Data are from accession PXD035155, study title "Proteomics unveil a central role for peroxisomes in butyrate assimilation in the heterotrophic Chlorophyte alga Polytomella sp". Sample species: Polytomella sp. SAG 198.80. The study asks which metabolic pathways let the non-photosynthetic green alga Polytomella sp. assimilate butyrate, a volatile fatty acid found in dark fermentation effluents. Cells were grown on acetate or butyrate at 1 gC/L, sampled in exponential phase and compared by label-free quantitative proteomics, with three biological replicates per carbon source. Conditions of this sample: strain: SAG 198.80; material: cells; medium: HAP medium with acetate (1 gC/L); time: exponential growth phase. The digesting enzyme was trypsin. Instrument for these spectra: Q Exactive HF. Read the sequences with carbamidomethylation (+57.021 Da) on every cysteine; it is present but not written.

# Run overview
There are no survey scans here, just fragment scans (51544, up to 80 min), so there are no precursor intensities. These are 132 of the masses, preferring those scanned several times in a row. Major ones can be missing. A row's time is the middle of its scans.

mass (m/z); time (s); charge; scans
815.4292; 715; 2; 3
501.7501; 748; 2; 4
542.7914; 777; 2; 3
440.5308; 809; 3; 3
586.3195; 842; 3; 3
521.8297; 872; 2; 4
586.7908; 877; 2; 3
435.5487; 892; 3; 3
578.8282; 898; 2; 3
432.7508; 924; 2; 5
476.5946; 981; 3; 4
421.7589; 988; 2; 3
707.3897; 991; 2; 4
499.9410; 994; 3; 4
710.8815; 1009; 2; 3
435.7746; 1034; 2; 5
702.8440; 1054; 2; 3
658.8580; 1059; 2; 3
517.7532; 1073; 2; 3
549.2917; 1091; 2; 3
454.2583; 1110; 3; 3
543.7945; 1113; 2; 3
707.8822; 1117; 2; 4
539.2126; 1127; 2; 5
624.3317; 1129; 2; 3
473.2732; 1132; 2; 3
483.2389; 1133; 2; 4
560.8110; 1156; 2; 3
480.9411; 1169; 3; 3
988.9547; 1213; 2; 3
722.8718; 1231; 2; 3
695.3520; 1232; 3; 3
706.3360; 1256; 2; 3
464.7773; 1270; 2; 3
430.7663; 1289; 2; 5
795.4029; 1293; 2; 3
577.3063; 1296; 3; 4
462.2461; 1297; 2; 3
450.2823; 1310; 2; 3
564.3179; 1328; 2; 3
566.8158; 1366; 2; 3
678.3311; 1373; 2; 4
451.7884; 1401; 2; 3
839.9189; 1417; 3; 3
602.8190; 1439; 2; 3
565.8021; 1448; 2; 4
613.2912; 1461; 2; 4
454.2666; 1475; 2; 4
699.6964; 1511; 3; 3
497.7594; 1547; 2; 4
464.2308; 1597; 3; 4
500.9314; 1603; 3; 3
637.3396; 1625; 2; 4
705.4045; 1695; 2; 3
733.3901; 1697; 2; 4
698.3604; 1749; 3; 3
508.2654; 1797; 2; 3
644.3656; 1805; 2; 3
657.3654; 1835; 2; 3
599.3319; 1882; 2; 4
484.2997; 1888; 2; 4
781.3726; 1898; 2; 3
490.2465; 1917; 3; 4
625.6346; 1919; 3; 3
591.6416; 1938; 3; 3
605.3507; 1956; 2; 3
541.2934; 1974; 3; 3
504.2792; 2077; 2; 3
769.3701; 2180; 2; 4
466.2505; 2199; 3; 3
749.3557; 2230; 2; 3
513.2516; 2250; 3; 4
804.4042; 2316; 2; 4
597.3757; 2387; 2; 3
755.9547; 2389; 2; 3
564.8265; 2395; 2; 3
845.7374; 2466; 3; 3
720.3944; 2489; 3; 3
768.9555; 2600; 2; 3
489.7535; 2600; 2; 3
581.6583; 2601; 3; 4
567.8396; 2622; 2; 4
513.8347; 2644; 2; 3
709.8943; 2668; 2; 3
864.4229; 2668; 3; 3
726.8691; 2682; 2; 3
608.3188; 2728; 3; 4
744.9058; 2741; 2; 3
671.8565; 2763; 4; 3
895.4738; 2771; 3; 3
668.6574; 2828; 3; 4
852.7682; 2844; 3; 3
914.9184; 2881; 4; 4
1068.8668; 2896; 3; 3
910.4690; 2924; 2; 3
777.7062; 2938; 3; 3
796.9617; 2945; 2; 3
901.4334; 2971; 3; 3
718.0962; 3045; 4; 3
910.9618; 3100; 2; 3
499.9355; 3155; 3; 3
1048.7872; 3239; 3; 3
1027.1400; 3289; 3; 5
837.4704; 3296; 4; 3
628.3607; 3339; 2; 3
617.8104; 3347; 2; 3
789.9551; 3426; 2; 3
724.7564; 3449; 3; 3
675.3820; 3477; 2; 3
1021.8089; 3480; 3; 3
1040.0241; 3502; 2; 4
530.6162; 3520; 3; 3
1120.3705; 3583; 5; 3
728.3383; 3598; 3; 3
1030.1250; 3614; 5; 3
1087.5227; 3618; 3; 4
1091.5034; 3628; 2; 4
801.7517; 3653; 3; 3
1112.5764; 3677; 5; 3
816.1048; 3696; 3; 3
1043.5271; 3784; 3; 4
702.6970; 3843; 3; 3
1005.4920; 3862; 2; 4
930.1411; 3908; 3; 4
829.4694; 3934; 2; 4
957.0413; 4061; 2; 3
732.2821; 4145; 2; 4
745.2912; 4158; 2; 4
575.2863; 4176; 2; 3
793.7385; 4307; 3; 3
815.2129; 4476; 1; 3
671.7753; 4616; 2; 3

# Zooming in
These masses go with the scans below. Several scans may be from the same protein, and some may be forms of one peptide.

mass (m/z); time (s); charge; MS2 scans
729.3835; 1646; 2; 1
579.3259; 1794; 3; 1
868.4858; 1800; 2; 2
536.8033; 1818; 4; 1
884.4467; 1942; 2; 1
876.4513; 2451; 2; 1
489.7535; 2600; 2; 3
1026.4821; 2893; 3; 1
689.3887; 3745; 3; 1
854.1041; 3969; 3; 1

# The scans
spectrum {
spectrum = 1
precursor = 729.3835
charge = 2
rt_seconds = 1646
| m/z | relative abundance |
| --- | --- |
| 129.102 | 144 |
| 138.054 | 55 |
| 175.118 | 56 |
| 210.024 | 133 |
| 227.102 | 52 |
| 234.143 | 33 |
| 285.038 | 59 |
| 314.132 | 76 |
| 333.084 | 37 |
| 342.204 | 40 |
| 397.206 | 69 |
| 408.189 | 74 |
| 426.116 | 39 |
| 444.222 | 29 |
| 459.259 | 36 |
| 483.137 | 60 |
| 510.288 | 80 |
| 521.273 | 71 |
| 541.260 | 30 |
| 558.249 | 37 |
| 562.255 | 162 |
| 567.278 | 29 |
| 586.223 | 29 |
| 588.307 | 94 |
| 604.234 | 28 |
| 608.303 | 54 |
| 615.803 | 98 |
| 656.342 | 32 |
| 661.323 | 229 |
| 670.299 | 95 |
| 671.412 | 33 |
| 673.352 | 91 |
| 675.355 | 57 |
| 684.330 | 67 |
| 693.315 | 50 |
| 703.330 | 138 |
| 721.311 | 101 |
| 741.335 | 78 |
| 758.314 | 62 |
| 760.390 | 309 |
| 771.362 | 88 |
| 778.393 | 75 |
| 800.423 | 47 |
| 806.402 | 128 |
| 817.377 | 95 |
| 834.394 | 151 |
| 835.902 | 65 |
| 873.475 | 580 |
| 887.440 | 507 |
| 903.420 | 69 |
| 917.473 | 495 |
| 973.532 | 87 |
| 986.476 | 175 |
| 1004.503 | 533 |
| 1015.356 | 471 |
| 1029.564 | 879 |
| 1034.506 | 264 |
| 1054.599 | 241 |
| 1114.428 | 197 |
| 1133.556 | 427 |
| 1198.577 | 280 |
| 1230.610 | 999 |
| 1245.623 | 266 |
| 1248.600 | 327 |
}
Ions assigned: 234.143 = y2 +SK | 397.206 = y3 +Y | 510.288 = y4 +L | 673.352 = y5 +Y | 917.473 = y7 +PF | 1004.503 = y8 +S | 1133.556 = y9 +E | 567.278 = y9++ | 1230.610 = y10 +P | 615.803 = y10++ | 129.102 = y1-H2O | 314.132 = int PES | 408.189 = int PFY | 521.273 = int PFYL | 558.249 = int PESPF | 721.311 = int PESPFY
Call: KVPESPFYLYSK 99%
Source protein: diaminopimelate decarboxylase (PPAR00522_LOCUS563, A0A7S0UMD3, Polytomella parva)

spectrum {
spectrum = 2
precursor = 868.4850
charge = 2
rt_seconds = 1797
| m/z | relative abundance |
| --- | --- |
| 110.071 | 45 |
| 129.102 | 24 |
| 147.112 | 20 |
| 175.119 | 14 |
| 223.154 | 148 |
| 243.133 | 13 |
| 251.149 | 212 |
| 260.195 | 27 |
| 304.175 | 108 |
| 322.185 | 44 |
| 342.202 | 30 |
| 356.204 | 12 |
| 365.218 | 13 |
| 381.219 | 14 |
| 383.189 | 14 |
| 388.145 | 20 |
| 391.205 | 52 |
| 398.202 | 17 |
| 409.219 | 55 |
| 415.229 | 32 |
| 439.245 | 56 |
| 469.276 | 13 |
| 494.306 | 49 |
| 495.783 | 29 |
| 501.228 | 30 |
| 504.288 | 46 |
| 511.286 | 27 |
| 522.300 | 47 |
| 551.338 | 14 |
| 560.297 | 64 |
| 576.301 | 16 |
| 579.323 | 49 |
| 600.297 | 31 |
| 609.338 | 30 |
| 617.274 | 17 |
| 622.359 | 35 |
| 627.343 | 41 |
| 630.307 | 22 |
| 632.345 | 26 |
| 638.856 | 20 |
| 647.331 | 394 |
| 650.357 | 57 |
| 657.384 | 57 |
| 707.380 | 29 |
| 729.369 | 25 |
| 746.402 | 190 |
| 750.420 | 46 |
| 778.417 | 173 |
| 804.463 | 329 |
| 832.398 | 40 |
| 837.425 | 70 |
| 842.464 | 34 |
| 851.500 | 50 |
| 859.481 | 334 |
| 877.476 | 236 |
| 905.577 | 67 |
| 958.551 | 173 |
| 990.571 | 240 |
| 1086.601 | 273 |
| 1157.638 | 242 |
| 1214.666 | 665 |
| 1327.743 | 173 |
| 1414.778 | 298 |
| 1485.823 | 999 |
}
Ions assigned: 147.112 = y1 +K | 260.195 = y2 +L | 560.297 = y5 +GNE | 647.331 = y6 +S | 746.402 = y7 +V | 859.481 = y8 +L | 958.551 = y9 +V | 1086.601 = y11 +GA | 1157.638 = y12 +A | 1214.666 = y13 +G | 1327.743 = y14 +L | 1414.778 = y15 +S | 1485.823 = y16 +A | 251.149 = b2 +HL | 322.185 = b3 +A | 409.219 = b4 +S | 522.300 = b5 +L | 579.323 = b6 +G | 650.357 = b7 +A | 707.380 = b8 +G | 778.417 = b9 +A | 877.476 = b10 +V | 439.245 = b10++ | 990.571 = b11 +L | 495.783 = b11++ | 129.102 = y1-H2O | 630.307 = y6-NH3 | 729.369 = y7-NH3 | 842.464 = y8-NH3 | 304.175 = b3-H2O | 391.205 = b4-H2O | 504.288 = b5-H2O | 632.345 = b7-H2O | 223.154 = a2 | 381.219 = a4 | 494.306 = a5 | 622.359 = a7 | 750.420 = a9 | 243.133 = int EL | 388.145 = int SGNE | 110.071 = H immonium
Call: HLASLGAGAVLVSGNELK 99%
Source protein: diaminopimelate decarboxylase (PPAR00522_LOCUS563, A0A7S0UMD3, Polytomella parva)

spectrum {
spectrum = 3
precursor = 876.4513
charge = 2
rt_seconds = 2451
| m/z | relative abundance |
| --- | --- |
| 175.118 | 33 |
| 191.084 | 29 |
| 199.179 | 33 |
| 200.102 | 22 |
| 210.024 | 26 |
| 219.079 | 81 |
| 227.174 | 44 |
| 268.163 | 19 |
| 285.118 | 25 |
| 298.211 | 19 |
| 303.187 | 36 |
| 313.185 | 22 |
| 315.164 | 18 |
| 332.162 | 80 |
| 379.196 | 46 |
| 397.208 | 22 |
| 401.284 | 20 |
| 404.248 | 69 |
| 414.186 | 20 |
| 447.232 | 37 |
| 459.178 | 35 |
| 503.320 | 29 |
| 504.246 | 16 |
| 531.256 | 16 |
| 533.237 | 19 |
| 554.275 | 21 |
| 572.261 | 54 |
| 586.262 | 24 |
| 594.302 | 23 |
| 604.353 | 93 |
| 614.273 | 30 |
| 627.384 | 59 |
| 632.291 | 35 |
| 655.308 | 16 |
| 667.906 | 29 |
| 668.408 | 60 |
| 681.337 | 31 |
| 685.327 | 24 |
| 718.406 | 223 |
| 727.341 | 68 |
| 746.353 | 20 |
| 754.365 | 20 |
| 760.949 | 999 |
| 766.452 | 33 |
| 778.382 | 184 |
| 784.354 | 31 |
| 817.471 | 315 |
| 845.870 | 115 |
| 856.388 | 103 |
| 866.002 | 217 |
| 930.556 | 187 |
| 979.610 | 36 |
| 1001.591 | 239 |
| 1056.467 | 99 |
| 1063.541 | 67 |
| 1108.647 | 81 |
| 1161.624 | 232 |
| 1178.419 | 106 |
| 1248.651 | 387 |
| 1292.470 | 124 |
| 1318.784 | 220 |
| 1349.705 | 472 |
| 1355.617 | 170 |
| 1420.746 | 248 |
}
Ions assigned: 404.248 = y4 | 503.320 = y5 +V | 718.406 = y7 +NT | 817.471 = y8 +V | 930.556 = y9 +L | 1001.591 = y10 +A | 1161.624 = y11 +C | 1248.651 = y12 +S | 1349.705 = y13 +T | 1420.746 = y14 +A | 219.079 = b2 +SM | 332.162 = b3 +I | 504.246 = b5 +AT | 191.084 = a2 | 315.164 = int VNT
Call: SMIATSCALVNTVTGVK 99%
Source protein: diaminopimelate decarboxylase (PPAR00522_LOCUS563, A0A7S0UMD3, Polytomella parva)

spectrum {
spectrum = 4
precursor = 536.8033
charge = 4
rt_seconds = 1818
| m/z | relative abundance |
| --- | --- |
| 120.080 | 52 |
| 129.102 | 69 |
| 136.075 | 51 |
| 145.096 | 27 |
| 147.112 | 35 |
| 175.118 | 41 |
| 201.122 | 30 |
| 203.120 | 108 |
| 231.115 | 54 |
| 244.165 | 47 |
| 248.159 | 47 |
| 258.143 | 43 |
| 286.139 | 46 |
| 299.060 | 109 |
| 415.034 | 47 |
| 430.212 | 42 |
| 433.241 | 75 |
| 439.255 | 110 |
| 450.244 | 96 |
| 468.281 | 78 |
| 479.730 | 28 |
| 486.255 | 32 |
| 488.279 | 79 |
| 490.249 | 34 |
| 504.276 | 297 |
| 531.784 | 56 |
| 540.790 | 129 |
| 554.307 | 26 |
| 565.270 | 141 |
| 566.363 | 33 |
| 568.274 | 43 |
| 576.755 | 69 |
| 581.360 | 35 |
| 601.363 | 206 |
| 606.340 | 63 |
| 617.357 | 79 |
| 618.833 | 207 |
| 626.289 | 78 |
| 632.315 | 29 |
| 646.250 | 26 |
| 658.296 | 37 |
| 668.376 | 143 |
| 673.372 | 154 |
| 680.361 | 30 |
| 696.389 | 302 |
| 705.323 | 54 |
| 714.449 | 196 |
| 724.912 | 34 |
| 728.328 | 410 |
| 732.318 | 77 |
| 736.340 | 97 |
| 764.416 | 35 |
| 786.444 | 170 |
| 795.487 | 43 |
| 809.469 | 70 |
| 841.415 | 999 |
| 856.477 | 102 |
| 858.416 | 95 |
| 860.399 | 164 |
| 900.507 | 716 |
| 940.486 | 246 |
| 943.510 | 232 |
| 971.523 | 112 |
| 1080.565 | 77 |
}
Ions assigned: 147.112 = y1 +K | 248.159 = y2 +T | 606.340 = y6 | 856.477 = y8 +HL | 943.510 = y9 +S | 1080.565 = y10 +H | 540.790 = y10++ | 618.833 = y12++ +GV | 668.376 = y13++ +V | 724.912 = y14++ +L | 258.143 = b2 +KE | 468.281 = b4 +PL | 581.360 = b5 +L | 696.389 = b6 +D | 809.469 = b7 +L | 129.102 = y1-H2O | 531.784 = y10-H2O++ | 439.255 = int PLLD
Call: KEPLLDLVGVHSHLGSTITK 99%
Source protein: diaminopimelate decarboxylase (PPAR00522_LOCUS563, A0A7S0UMD3, Polytomella parva)

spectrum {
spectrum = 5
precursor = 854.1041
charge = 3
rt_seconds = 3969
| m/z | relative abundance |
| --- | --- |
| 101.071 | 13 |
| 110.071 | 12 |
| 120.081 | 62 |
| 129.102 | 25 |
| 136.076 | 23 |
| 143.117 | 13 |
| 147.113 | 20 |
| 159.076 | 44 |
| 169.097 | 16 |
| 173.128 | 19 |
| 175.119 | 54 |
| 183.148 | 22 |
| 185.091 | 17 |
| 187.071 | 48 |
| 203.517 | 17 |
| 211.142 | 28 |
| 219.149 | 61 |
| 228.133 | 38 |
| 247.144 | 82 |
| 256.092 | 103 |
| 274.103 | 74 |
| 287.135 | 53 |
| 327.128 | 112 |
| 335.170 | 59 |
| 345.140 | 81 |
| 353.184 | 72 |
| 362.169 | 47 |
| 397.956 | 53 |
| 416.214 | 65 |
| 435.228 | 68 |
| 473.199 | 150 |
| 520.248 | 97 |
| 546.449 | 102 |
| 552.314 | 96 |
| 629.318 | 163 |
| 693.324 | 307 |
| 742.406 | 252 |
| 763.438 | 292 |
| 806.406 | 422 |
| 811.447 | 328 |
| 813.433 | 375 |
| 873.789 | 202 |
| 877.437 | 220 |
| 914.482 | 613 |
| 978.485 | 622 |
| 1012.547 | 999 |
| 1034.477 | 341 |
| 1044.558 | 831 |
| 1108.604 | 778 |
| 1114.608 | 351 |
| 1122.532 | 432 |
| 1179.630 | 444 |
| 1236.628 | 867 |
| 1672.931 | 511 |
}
Ions assigned: 175.119 = y1 +R | 693.324 = y5 | 806.406 = y6 +L | 877.437 = y7 +A | 978.485 = y8 +T | 1044.558 = y19++ | 187.071 = b2 +DA | 274.103 = b3 +S | 345.140 = b4 +A | 473.199 = b5 +Q | 1122.532 = b12 | 742.406 = y6-CH4SO | 1114.608 = y10-CH4SO | 256.092 = b3-H2O | 327.128 = b4-H2O | 159.076 = a2 | 287.135 = int SAQ | 353.184 = int PPSA | 101.071 = Q immonium | 120.081 = F immonium
Call: DASAQPPSAPSLIFSLTALEEM[+15.9949]LR 90%
Source protein: Coatomer alpha subunit C-terminal domain-containing protein (PPAR00522_LOCUS9745, A0A7S0UZ70, Polytomella parva)

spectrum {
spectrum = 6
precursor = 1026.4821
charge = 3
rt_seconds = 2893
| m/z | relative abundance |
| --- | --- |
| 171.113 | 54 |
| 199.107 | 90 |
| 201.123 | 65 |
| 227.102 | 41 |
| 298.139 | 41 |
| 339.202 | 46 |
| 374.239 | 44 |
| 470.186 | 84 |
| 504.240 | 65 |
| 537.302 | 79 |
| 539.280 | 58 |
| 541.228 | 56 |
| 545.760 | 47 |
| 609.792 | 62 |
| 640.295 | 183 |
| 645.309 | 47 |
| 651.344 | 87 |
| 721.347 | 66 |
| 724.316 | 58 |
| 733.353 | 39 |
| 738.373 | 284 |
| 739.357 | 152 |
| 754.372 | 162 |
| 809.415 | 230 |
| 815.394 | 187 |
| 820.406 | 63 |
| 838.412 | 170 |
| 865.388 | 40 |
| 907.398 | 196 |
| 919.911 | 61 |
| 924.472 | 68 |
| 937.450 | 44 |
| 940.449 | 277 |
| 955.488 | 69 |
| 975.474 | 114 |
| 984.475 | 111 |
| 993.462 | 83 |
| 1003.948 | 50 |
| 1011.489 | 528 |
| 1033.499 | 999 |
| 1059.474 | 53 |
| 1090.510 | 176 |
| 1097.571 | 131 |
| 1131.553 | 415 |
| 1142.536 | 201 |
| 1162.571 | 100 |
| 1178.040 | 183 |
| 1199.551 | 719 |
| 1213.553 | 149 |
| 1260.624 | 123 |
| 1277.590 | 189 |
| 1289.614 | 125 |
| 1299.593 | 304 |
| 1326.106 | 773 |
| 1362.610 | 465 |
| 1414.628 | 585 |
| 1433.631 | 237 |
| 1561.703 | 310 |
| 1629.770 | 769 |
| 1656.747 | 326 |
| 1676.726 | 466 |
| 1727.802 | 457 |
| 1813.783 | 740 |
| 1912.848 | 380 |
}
Ions assigned: 374.239 = y3 +NLK | 537.302 = y4 +Y | 651.344 = y5 +N | 738.373 = y6 +S | 809.415 = y7 +A | 940.449 = y8 +M | 1011.489 = y9 +A | 1142.536 = y10 +M | 1199.551 = y11 +G | 1362.610 = y12 +Y | 1433.631 = y13 +A | 1561.703 = y15 +AG | 1676.726 = y16 +D | 1813.783 = y17 +H | 907.398 = y17++ | 1912.848 = y18 +V | 1277.590 = y25++ | 1326.106 = y26++ +P | 721.347 = y6-NH3 | 993.462 = y9-H2O | 201.123 = a2 | 171.113 = int AV | 199.107 = int PT | 227.102 = int PE | 298.139 = int PEA | 470.186 = int PEAGD
Call: DLPTPEAGDAVVVHDAGAYGMAMASNYNLK 99%
Source protein: diaminopimelate decarboxylase (PPAR00522_LOCUS563, A0A7S0UMD3, Polytomella parva)

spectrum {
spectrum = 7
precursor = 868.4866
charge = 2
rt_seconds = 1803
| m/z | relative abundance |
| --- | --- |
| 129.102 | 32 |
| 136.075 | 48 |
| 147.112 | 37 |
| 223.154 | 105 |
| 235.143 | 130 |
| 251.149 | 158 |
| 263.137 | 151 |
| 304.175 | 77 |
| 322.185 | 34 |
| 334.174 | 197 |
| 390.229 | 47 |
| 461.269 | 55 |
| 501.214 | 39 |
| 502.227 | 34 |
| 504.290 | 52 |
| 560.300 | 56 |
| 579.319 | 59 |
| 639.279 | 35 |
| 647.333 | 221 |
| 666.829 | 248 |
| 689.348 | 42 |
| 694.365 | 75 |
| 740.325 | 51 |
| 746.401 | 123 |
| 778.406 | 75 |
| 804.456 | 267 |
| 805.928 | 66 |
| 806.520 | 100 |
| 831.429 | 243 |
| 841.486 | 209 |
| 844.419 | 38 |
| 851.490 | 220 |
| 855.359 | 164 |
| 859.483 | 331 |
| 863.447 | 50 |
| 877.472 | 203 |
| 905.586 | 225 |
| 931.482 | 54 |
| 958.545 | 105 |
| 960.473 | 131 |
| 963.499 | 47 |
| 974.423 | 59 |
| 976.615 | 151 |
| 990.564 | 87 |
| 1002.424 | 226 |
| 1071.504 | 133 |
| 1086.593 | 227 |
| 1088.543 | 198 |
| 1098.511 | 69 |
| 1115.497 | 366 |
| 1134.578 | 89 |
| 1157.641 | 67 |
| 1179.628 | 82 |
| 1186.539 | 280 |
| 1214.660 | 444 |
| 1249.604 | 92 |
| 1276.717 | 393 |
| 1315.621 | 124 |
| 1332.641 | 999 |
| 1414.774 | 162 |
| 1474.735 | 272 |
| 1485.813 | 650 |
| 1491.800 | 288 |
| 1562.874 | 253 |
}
Same precursor as scan 2 and at about the same time. The peaks in common include scan 2's y7, y8, y9, y11, y12, y13, y15 and y16.
Ions assigned: 147.112 = y1 +K | 560.300 = y5 | 647.333 = y6 +S | 746.401 = y7 +V | 859.483 = y8 +L | 958.545 = y9 +V | 1086.593 = y11 +GA | 1157.641 = y12 +A | 1214.660 = y13 +G | 1414.774 = y15 +SL | 1485.813 = y16 +A | 251.149 = b2 +HL | 322.185 = b3 +A | 579.319 = b6 +SLG | 778.406 = b9 +AGA | 877.472 = b10 +V | 990.564 = b11 +L | 129.102 = y1-H2O | 841.486 = y8-H2O | 304.175 = b3-H2O | 504.290 = b5-H2O | 223.154 = a2
Call: HLASLGAGAVLVSGNELK 99%
Source protein: diaminopimelate decarboxylase (PPAR00522_LOCUS563, A0A7S0UMD3, Polytomella parva)

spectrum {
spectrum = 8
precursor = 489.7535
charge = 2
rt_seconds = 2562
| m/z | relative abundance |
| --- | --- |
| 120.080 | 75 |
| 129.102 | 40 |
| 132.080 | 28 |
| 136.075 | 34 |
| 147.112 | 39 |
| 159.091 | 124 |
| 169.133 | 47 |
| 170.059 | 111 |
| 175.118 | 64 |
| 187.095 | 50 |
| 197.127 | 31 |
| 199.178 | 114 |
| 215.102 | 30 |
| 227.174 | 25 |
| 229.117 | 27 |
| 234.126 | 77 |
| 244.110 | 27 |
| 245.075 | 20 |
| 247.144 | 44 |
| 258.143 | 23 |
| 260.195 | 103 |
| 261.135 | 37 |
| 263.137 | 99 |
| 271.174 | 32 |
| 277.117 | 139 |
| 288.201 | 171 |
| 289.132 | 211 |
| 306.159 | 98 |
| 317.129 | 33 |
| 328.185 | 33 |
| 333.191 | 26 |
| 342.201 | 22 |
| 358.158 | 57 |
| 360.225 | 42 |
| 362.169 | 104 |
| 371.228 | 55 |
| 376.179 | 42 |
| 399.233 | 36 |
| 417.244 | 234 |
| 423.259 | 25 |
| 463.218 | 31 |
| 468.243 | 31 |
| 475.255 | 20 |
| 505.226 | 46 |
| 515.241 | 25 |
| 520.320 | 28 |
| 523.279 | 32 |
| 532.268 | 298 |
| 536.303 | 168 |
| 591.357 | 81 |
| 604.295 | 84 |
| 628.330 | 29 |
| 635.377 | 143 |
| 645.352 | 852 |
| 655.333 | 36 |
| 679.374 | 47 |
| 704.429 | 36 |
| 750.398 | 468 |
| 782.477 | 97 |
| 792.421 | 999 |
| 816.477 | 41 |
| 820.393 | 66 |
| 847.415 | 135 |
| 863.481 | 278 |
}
Ions assigned: 175.118 = y1 +R | 288.201 = y2 +I | 417.244 = y3 +E | 532.268 = y4 +D | 645.352 = y5 +L | 792.421 = y6 +F | 271.174 = y2-NH3 | 399.233 = y3-H2O | 515.241 = y4-NH3 | 628.330 = y5-NH3 | 306.159 = a2 | 229.117 = int LD | 245.075 = int DE | 358.158 = int LDE | 505.226 = int FLDE | 120.080 = F immonium | 159.091 = W immonium
Call: WFLDEIR 99%
Source protein: diaminopimelate decarboxylase (PPAR00522_LOCUS563, A0A7S0UMD3, Polytomella parva)
Probably co-isolated: ILDVFEIK, charge 2, m/z 488.79; its peaks: 147.112 = y1 | 227.174 = b2 | 260.195 = y2 | 342.201 = b3 | 536.303 = y4 | 635.377 = y5 | 750.398 = y6 | 863.481 = y7

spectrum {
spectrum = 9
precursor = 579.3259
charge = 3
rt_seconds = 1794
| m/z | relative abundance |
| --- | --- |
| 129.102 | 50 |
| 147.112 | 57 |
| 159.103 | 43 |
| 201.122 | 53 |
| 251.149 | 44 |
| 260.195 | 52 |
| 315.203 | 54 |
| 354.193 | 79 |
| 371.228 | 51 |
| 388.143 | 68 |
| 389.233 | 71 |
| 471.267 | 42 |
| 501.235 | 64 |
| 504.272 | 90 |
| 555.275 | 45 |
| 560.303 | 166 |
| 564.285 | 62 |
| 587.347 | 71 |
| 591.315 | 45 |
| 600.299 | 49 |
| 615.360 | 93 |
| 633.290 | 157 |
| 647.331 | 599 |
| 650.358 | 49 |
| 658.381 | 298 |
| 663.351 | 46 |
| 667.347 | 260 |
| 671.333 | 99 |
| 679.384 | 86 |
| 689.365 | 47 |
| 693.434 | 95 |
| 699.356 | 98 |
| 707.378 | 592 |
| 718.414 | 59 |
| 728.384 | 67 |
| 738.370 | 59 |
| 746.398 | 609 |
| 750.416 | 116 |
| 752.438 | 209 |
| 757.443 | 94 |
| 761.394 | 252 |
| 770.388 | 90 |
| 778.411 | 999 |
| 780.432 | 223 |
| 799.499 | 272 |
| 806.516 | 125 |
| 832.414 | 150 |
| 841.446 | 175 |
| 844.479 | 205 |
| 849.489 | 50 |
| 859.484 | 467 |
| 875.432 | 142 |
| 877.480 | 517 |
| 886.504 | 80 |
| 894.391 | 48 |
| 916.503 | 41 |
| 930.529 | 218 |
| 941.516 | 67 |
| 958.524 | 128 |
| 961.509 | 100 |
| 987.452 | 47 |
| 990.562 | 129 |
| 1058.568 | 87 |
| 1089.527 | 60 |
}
Same neutral mass as scan 2, at another charge and at about the same time. Shared peaks include that scan's b10, b11, y1, y2, y5, y6, y7 and y8.
Ions assigned: 147.112 = y1 +K | 260.195 = y2 +L | 389.233 = y3 +E | 560.303 = y5 +GN | 647.331 = y6 +S | 746.398 = y7 +V | 859.484 = y8 +L | 251.149 = b2 +HL | 650.358 = b7 | 707.378 = b8 +G | 354.193 = b8++ | 778.411 = b9 +A | 877.480 = b10 +V | 990.562 = b11 +L | 129.102 = y1-H2O | 371.228 = y3-H2O | 728.384 = y7-H2O | 941.516 = y9-NH3 | 471.267 = y9-NH3++ | 689.365 = b8-H2O | 679.384 = a8 | 750.416 = a9 | 849.489 = a10 | 201.122 = int SL | 388.143 = int SGNE
Call: HLASLGAGAVLVSGNELK 99%
Source protein: diaminopimelate decarboxylase (PPAR00522_LOCUS563, A0A7S0UMD3, Polytomella parva)
Probably co-isolated: VVGQHAAVQSVAEAVLR, charge 3, m/z 578.66; its peaks: 587.347 = y5 | 658.381 = y6 | 663.351 = b7 | 844.479 = y8

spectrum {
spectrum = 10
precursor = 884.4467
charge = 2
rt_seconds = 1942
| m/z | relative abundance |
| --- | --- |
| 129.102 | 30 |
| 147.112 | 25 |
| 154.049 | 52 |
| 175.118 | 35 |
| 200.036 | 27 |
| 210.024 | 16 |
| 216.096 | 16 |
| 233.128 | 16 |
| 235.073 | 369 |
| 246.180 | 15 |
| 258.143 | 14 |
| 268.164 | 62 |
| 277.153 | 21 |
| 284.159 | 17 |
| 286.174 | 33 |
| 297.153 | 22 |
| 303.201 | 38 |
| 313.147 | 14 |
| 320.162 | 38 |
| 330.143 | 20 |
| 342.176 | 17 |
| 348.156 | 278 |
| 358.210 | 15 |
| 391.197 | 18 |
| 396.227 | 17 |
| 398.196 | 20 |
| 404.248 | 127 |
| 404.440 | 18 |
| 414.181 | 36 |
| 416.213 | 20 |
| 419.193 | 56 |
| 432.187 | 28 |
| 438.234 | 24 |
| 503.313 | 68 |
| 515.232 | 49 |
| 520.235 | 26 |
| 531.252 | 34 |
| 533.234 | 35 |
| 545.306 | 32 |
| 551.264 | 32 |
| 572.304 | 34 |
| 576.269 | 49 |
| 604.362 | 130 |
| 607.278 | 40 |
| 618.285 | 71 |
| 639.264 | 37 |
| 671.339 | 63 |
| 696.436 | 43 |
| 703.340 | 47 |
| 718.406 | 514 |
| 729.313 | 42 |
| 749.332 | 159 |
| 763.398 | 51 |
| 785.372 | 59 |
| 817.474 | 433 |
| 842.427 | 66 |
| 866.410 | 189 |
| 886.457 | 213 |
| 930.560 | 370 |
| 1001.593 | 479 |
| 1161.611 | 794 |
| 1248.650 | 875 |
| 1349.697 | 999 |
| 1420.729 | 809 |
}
Relative to scan 3, this peptide measures about 15.99 Da heavier. Shared peaks include scan 3's y7, y8, y9, y10, y11, y12, y13 and y14. Moved by the same mass: scan 3's b2 to 235.073, b3 to 348.156, b5 to 520.235.
Ions assigned: 147.112 = y1 +K | 246.180 = y2 +V | 303.201 = y3 +G | 404.248 = y4 +T | 503.313 = y5 +V | 604.362 = y6 +T | 718.406 = y7 +N | 817.474 = y8 +V | 930.560 = y9 +L | 1001.593 = y10 +A | 1161.611 = y11 +C | 1248.650 = y12 +S | 1349.697 = y13 +T | 1420.729 = y14 +A | 235.073 = b2 +SM[+15.9949] | 348.156 = b3 +I | 419.193 = b4 +A | 520.235 = b5 +T | 607.278 = b6 +S | 129.102 = y1-H2O | 286.174 = y3-NH3 | 572.304 = y11-H2O++ | 284.159 = b3-CH4SO | 330.143 = b3-H2O | 320.162 = a3 | 391.197 = a4 | 216.096 = int NT | 258.143 = int VTG | 416.213 = int NTVT | 432.187 = int SCAL
Call: SM[+15.9949]IATSCALVNTVTGVK 99%
Source protein: diaminopimelate decarboxylase (PPAR00522_LOCUS563, A0A7S0UMD3, Polytomella parva)

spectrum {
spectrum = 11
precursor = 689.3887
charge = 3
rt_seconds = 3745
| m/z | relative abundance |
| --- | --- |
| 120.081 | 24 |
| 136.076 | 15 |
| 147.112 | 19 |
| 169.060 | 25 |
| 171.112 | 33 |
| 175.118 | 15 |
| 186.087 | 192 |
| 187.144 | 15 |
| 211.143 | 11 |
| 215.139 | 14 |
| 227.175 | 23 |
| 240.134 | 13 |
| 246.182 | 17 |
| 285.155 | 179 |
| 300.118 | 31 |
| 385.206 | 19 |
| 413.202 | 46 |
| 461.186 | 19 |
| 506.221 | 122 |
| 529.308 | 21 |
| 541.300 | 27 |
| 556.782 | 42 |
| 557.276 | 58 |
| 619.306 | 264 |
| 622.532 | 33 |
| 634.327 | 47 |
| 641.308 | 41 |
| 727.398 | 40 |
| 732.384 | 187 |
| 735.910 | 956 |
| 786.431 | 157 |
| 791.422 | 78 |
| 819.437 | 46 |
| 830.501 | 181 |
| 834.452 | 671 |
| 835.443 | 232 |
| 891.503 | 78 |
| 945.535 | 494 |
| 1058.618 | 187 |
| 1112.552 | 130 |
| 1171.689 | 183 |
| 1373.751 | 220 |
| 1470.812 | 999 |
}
Ions assigned: 147.112 = y1 +K | 246.182 = y2 +V | 830.501 = y7 | 945.535 = y8 +D | 1058.618 = y9 +I | 1373.751 = y12 +SDL | 1470.812 = y13 +P | 735.910 = y13++ | 786.431 = y14++ +T | 891.503 = y16++ +LP | 186.087 = b2 +GQ | 285.155 = b3 +V | 727.398 = y13-NH3++ | 169.060 = b2-NH3 | 211.143 = int LP | 227.175 = int LI | 300.118 = int PSD | 413.202 = int PSDL | 641.308 = int PSDLID
Call: GQVLPTPSDLIDTVRDIVK 99%
Source protein: diaminopimelate decarboxylase (PPAR00522_LOCUS563, A0A7S0UMD3, Polytomella parva)

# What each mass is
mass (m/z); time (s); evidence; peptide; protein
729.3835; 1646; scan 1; KVPESPFYLYSK; diaminopimelate decarboxylase (A0A7S0UMD3)
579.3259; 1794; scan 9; HLASLGAGAVLVSGNELK; diaminopimelate decarboxylase (A0A7S0UMD3)
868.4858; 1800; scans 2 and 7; HLASLGAGAVLVSGNELK; diaminopimelate decarboxylase (A0A7S0UMD3)
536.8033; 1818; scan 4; KEPLLDLVGVHSHLGSTITK; diaminopimelate decarboxylase (A0A7S0UMD3)
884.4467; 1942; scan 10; SM[+15.9949]IATSCALVNTVTGVK; diaminopimelate decarboxylase (A0A7S0UMD3)
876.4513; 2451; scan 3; SMIATSCALVNTVTGVK; diaminopimelate decarboxylase (A0A7S0UMD3)
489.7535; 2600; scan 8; WFLDEIR; diaminopimelate decarboxylase (A0A7S0UMD3)
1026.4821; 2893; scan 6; DLPTPEAGDAVVVHDAGAYGMAMASNYNLK; diaminopimelate decarboxylase (A0A7S0UMD3)
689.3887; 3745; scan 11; GQVLPTPSDLIDTVRDIVK; diaminopimelate decarboxylase (A0A7S0UMD3)
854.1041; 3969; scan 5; DASAQPPSAPSLIFSLTALEEM[+15.9949]LR; Coatomer alpha subunit C-terminal domain-containing protein (A0A7S0UZ70)

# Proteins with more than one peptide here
- Scans 1, 2, 3, 4, 6, 7, 8, 9, 10 and 11: 7 peptides of diaminopimelate decarboxylase (PPAR00522_LOCUS563, A0A7S0UMD3, Polytomella parva). These scans cover residues 75-86, 122-139, 231-257, 299-317, 330-346 and 406-435 of its 469 residues.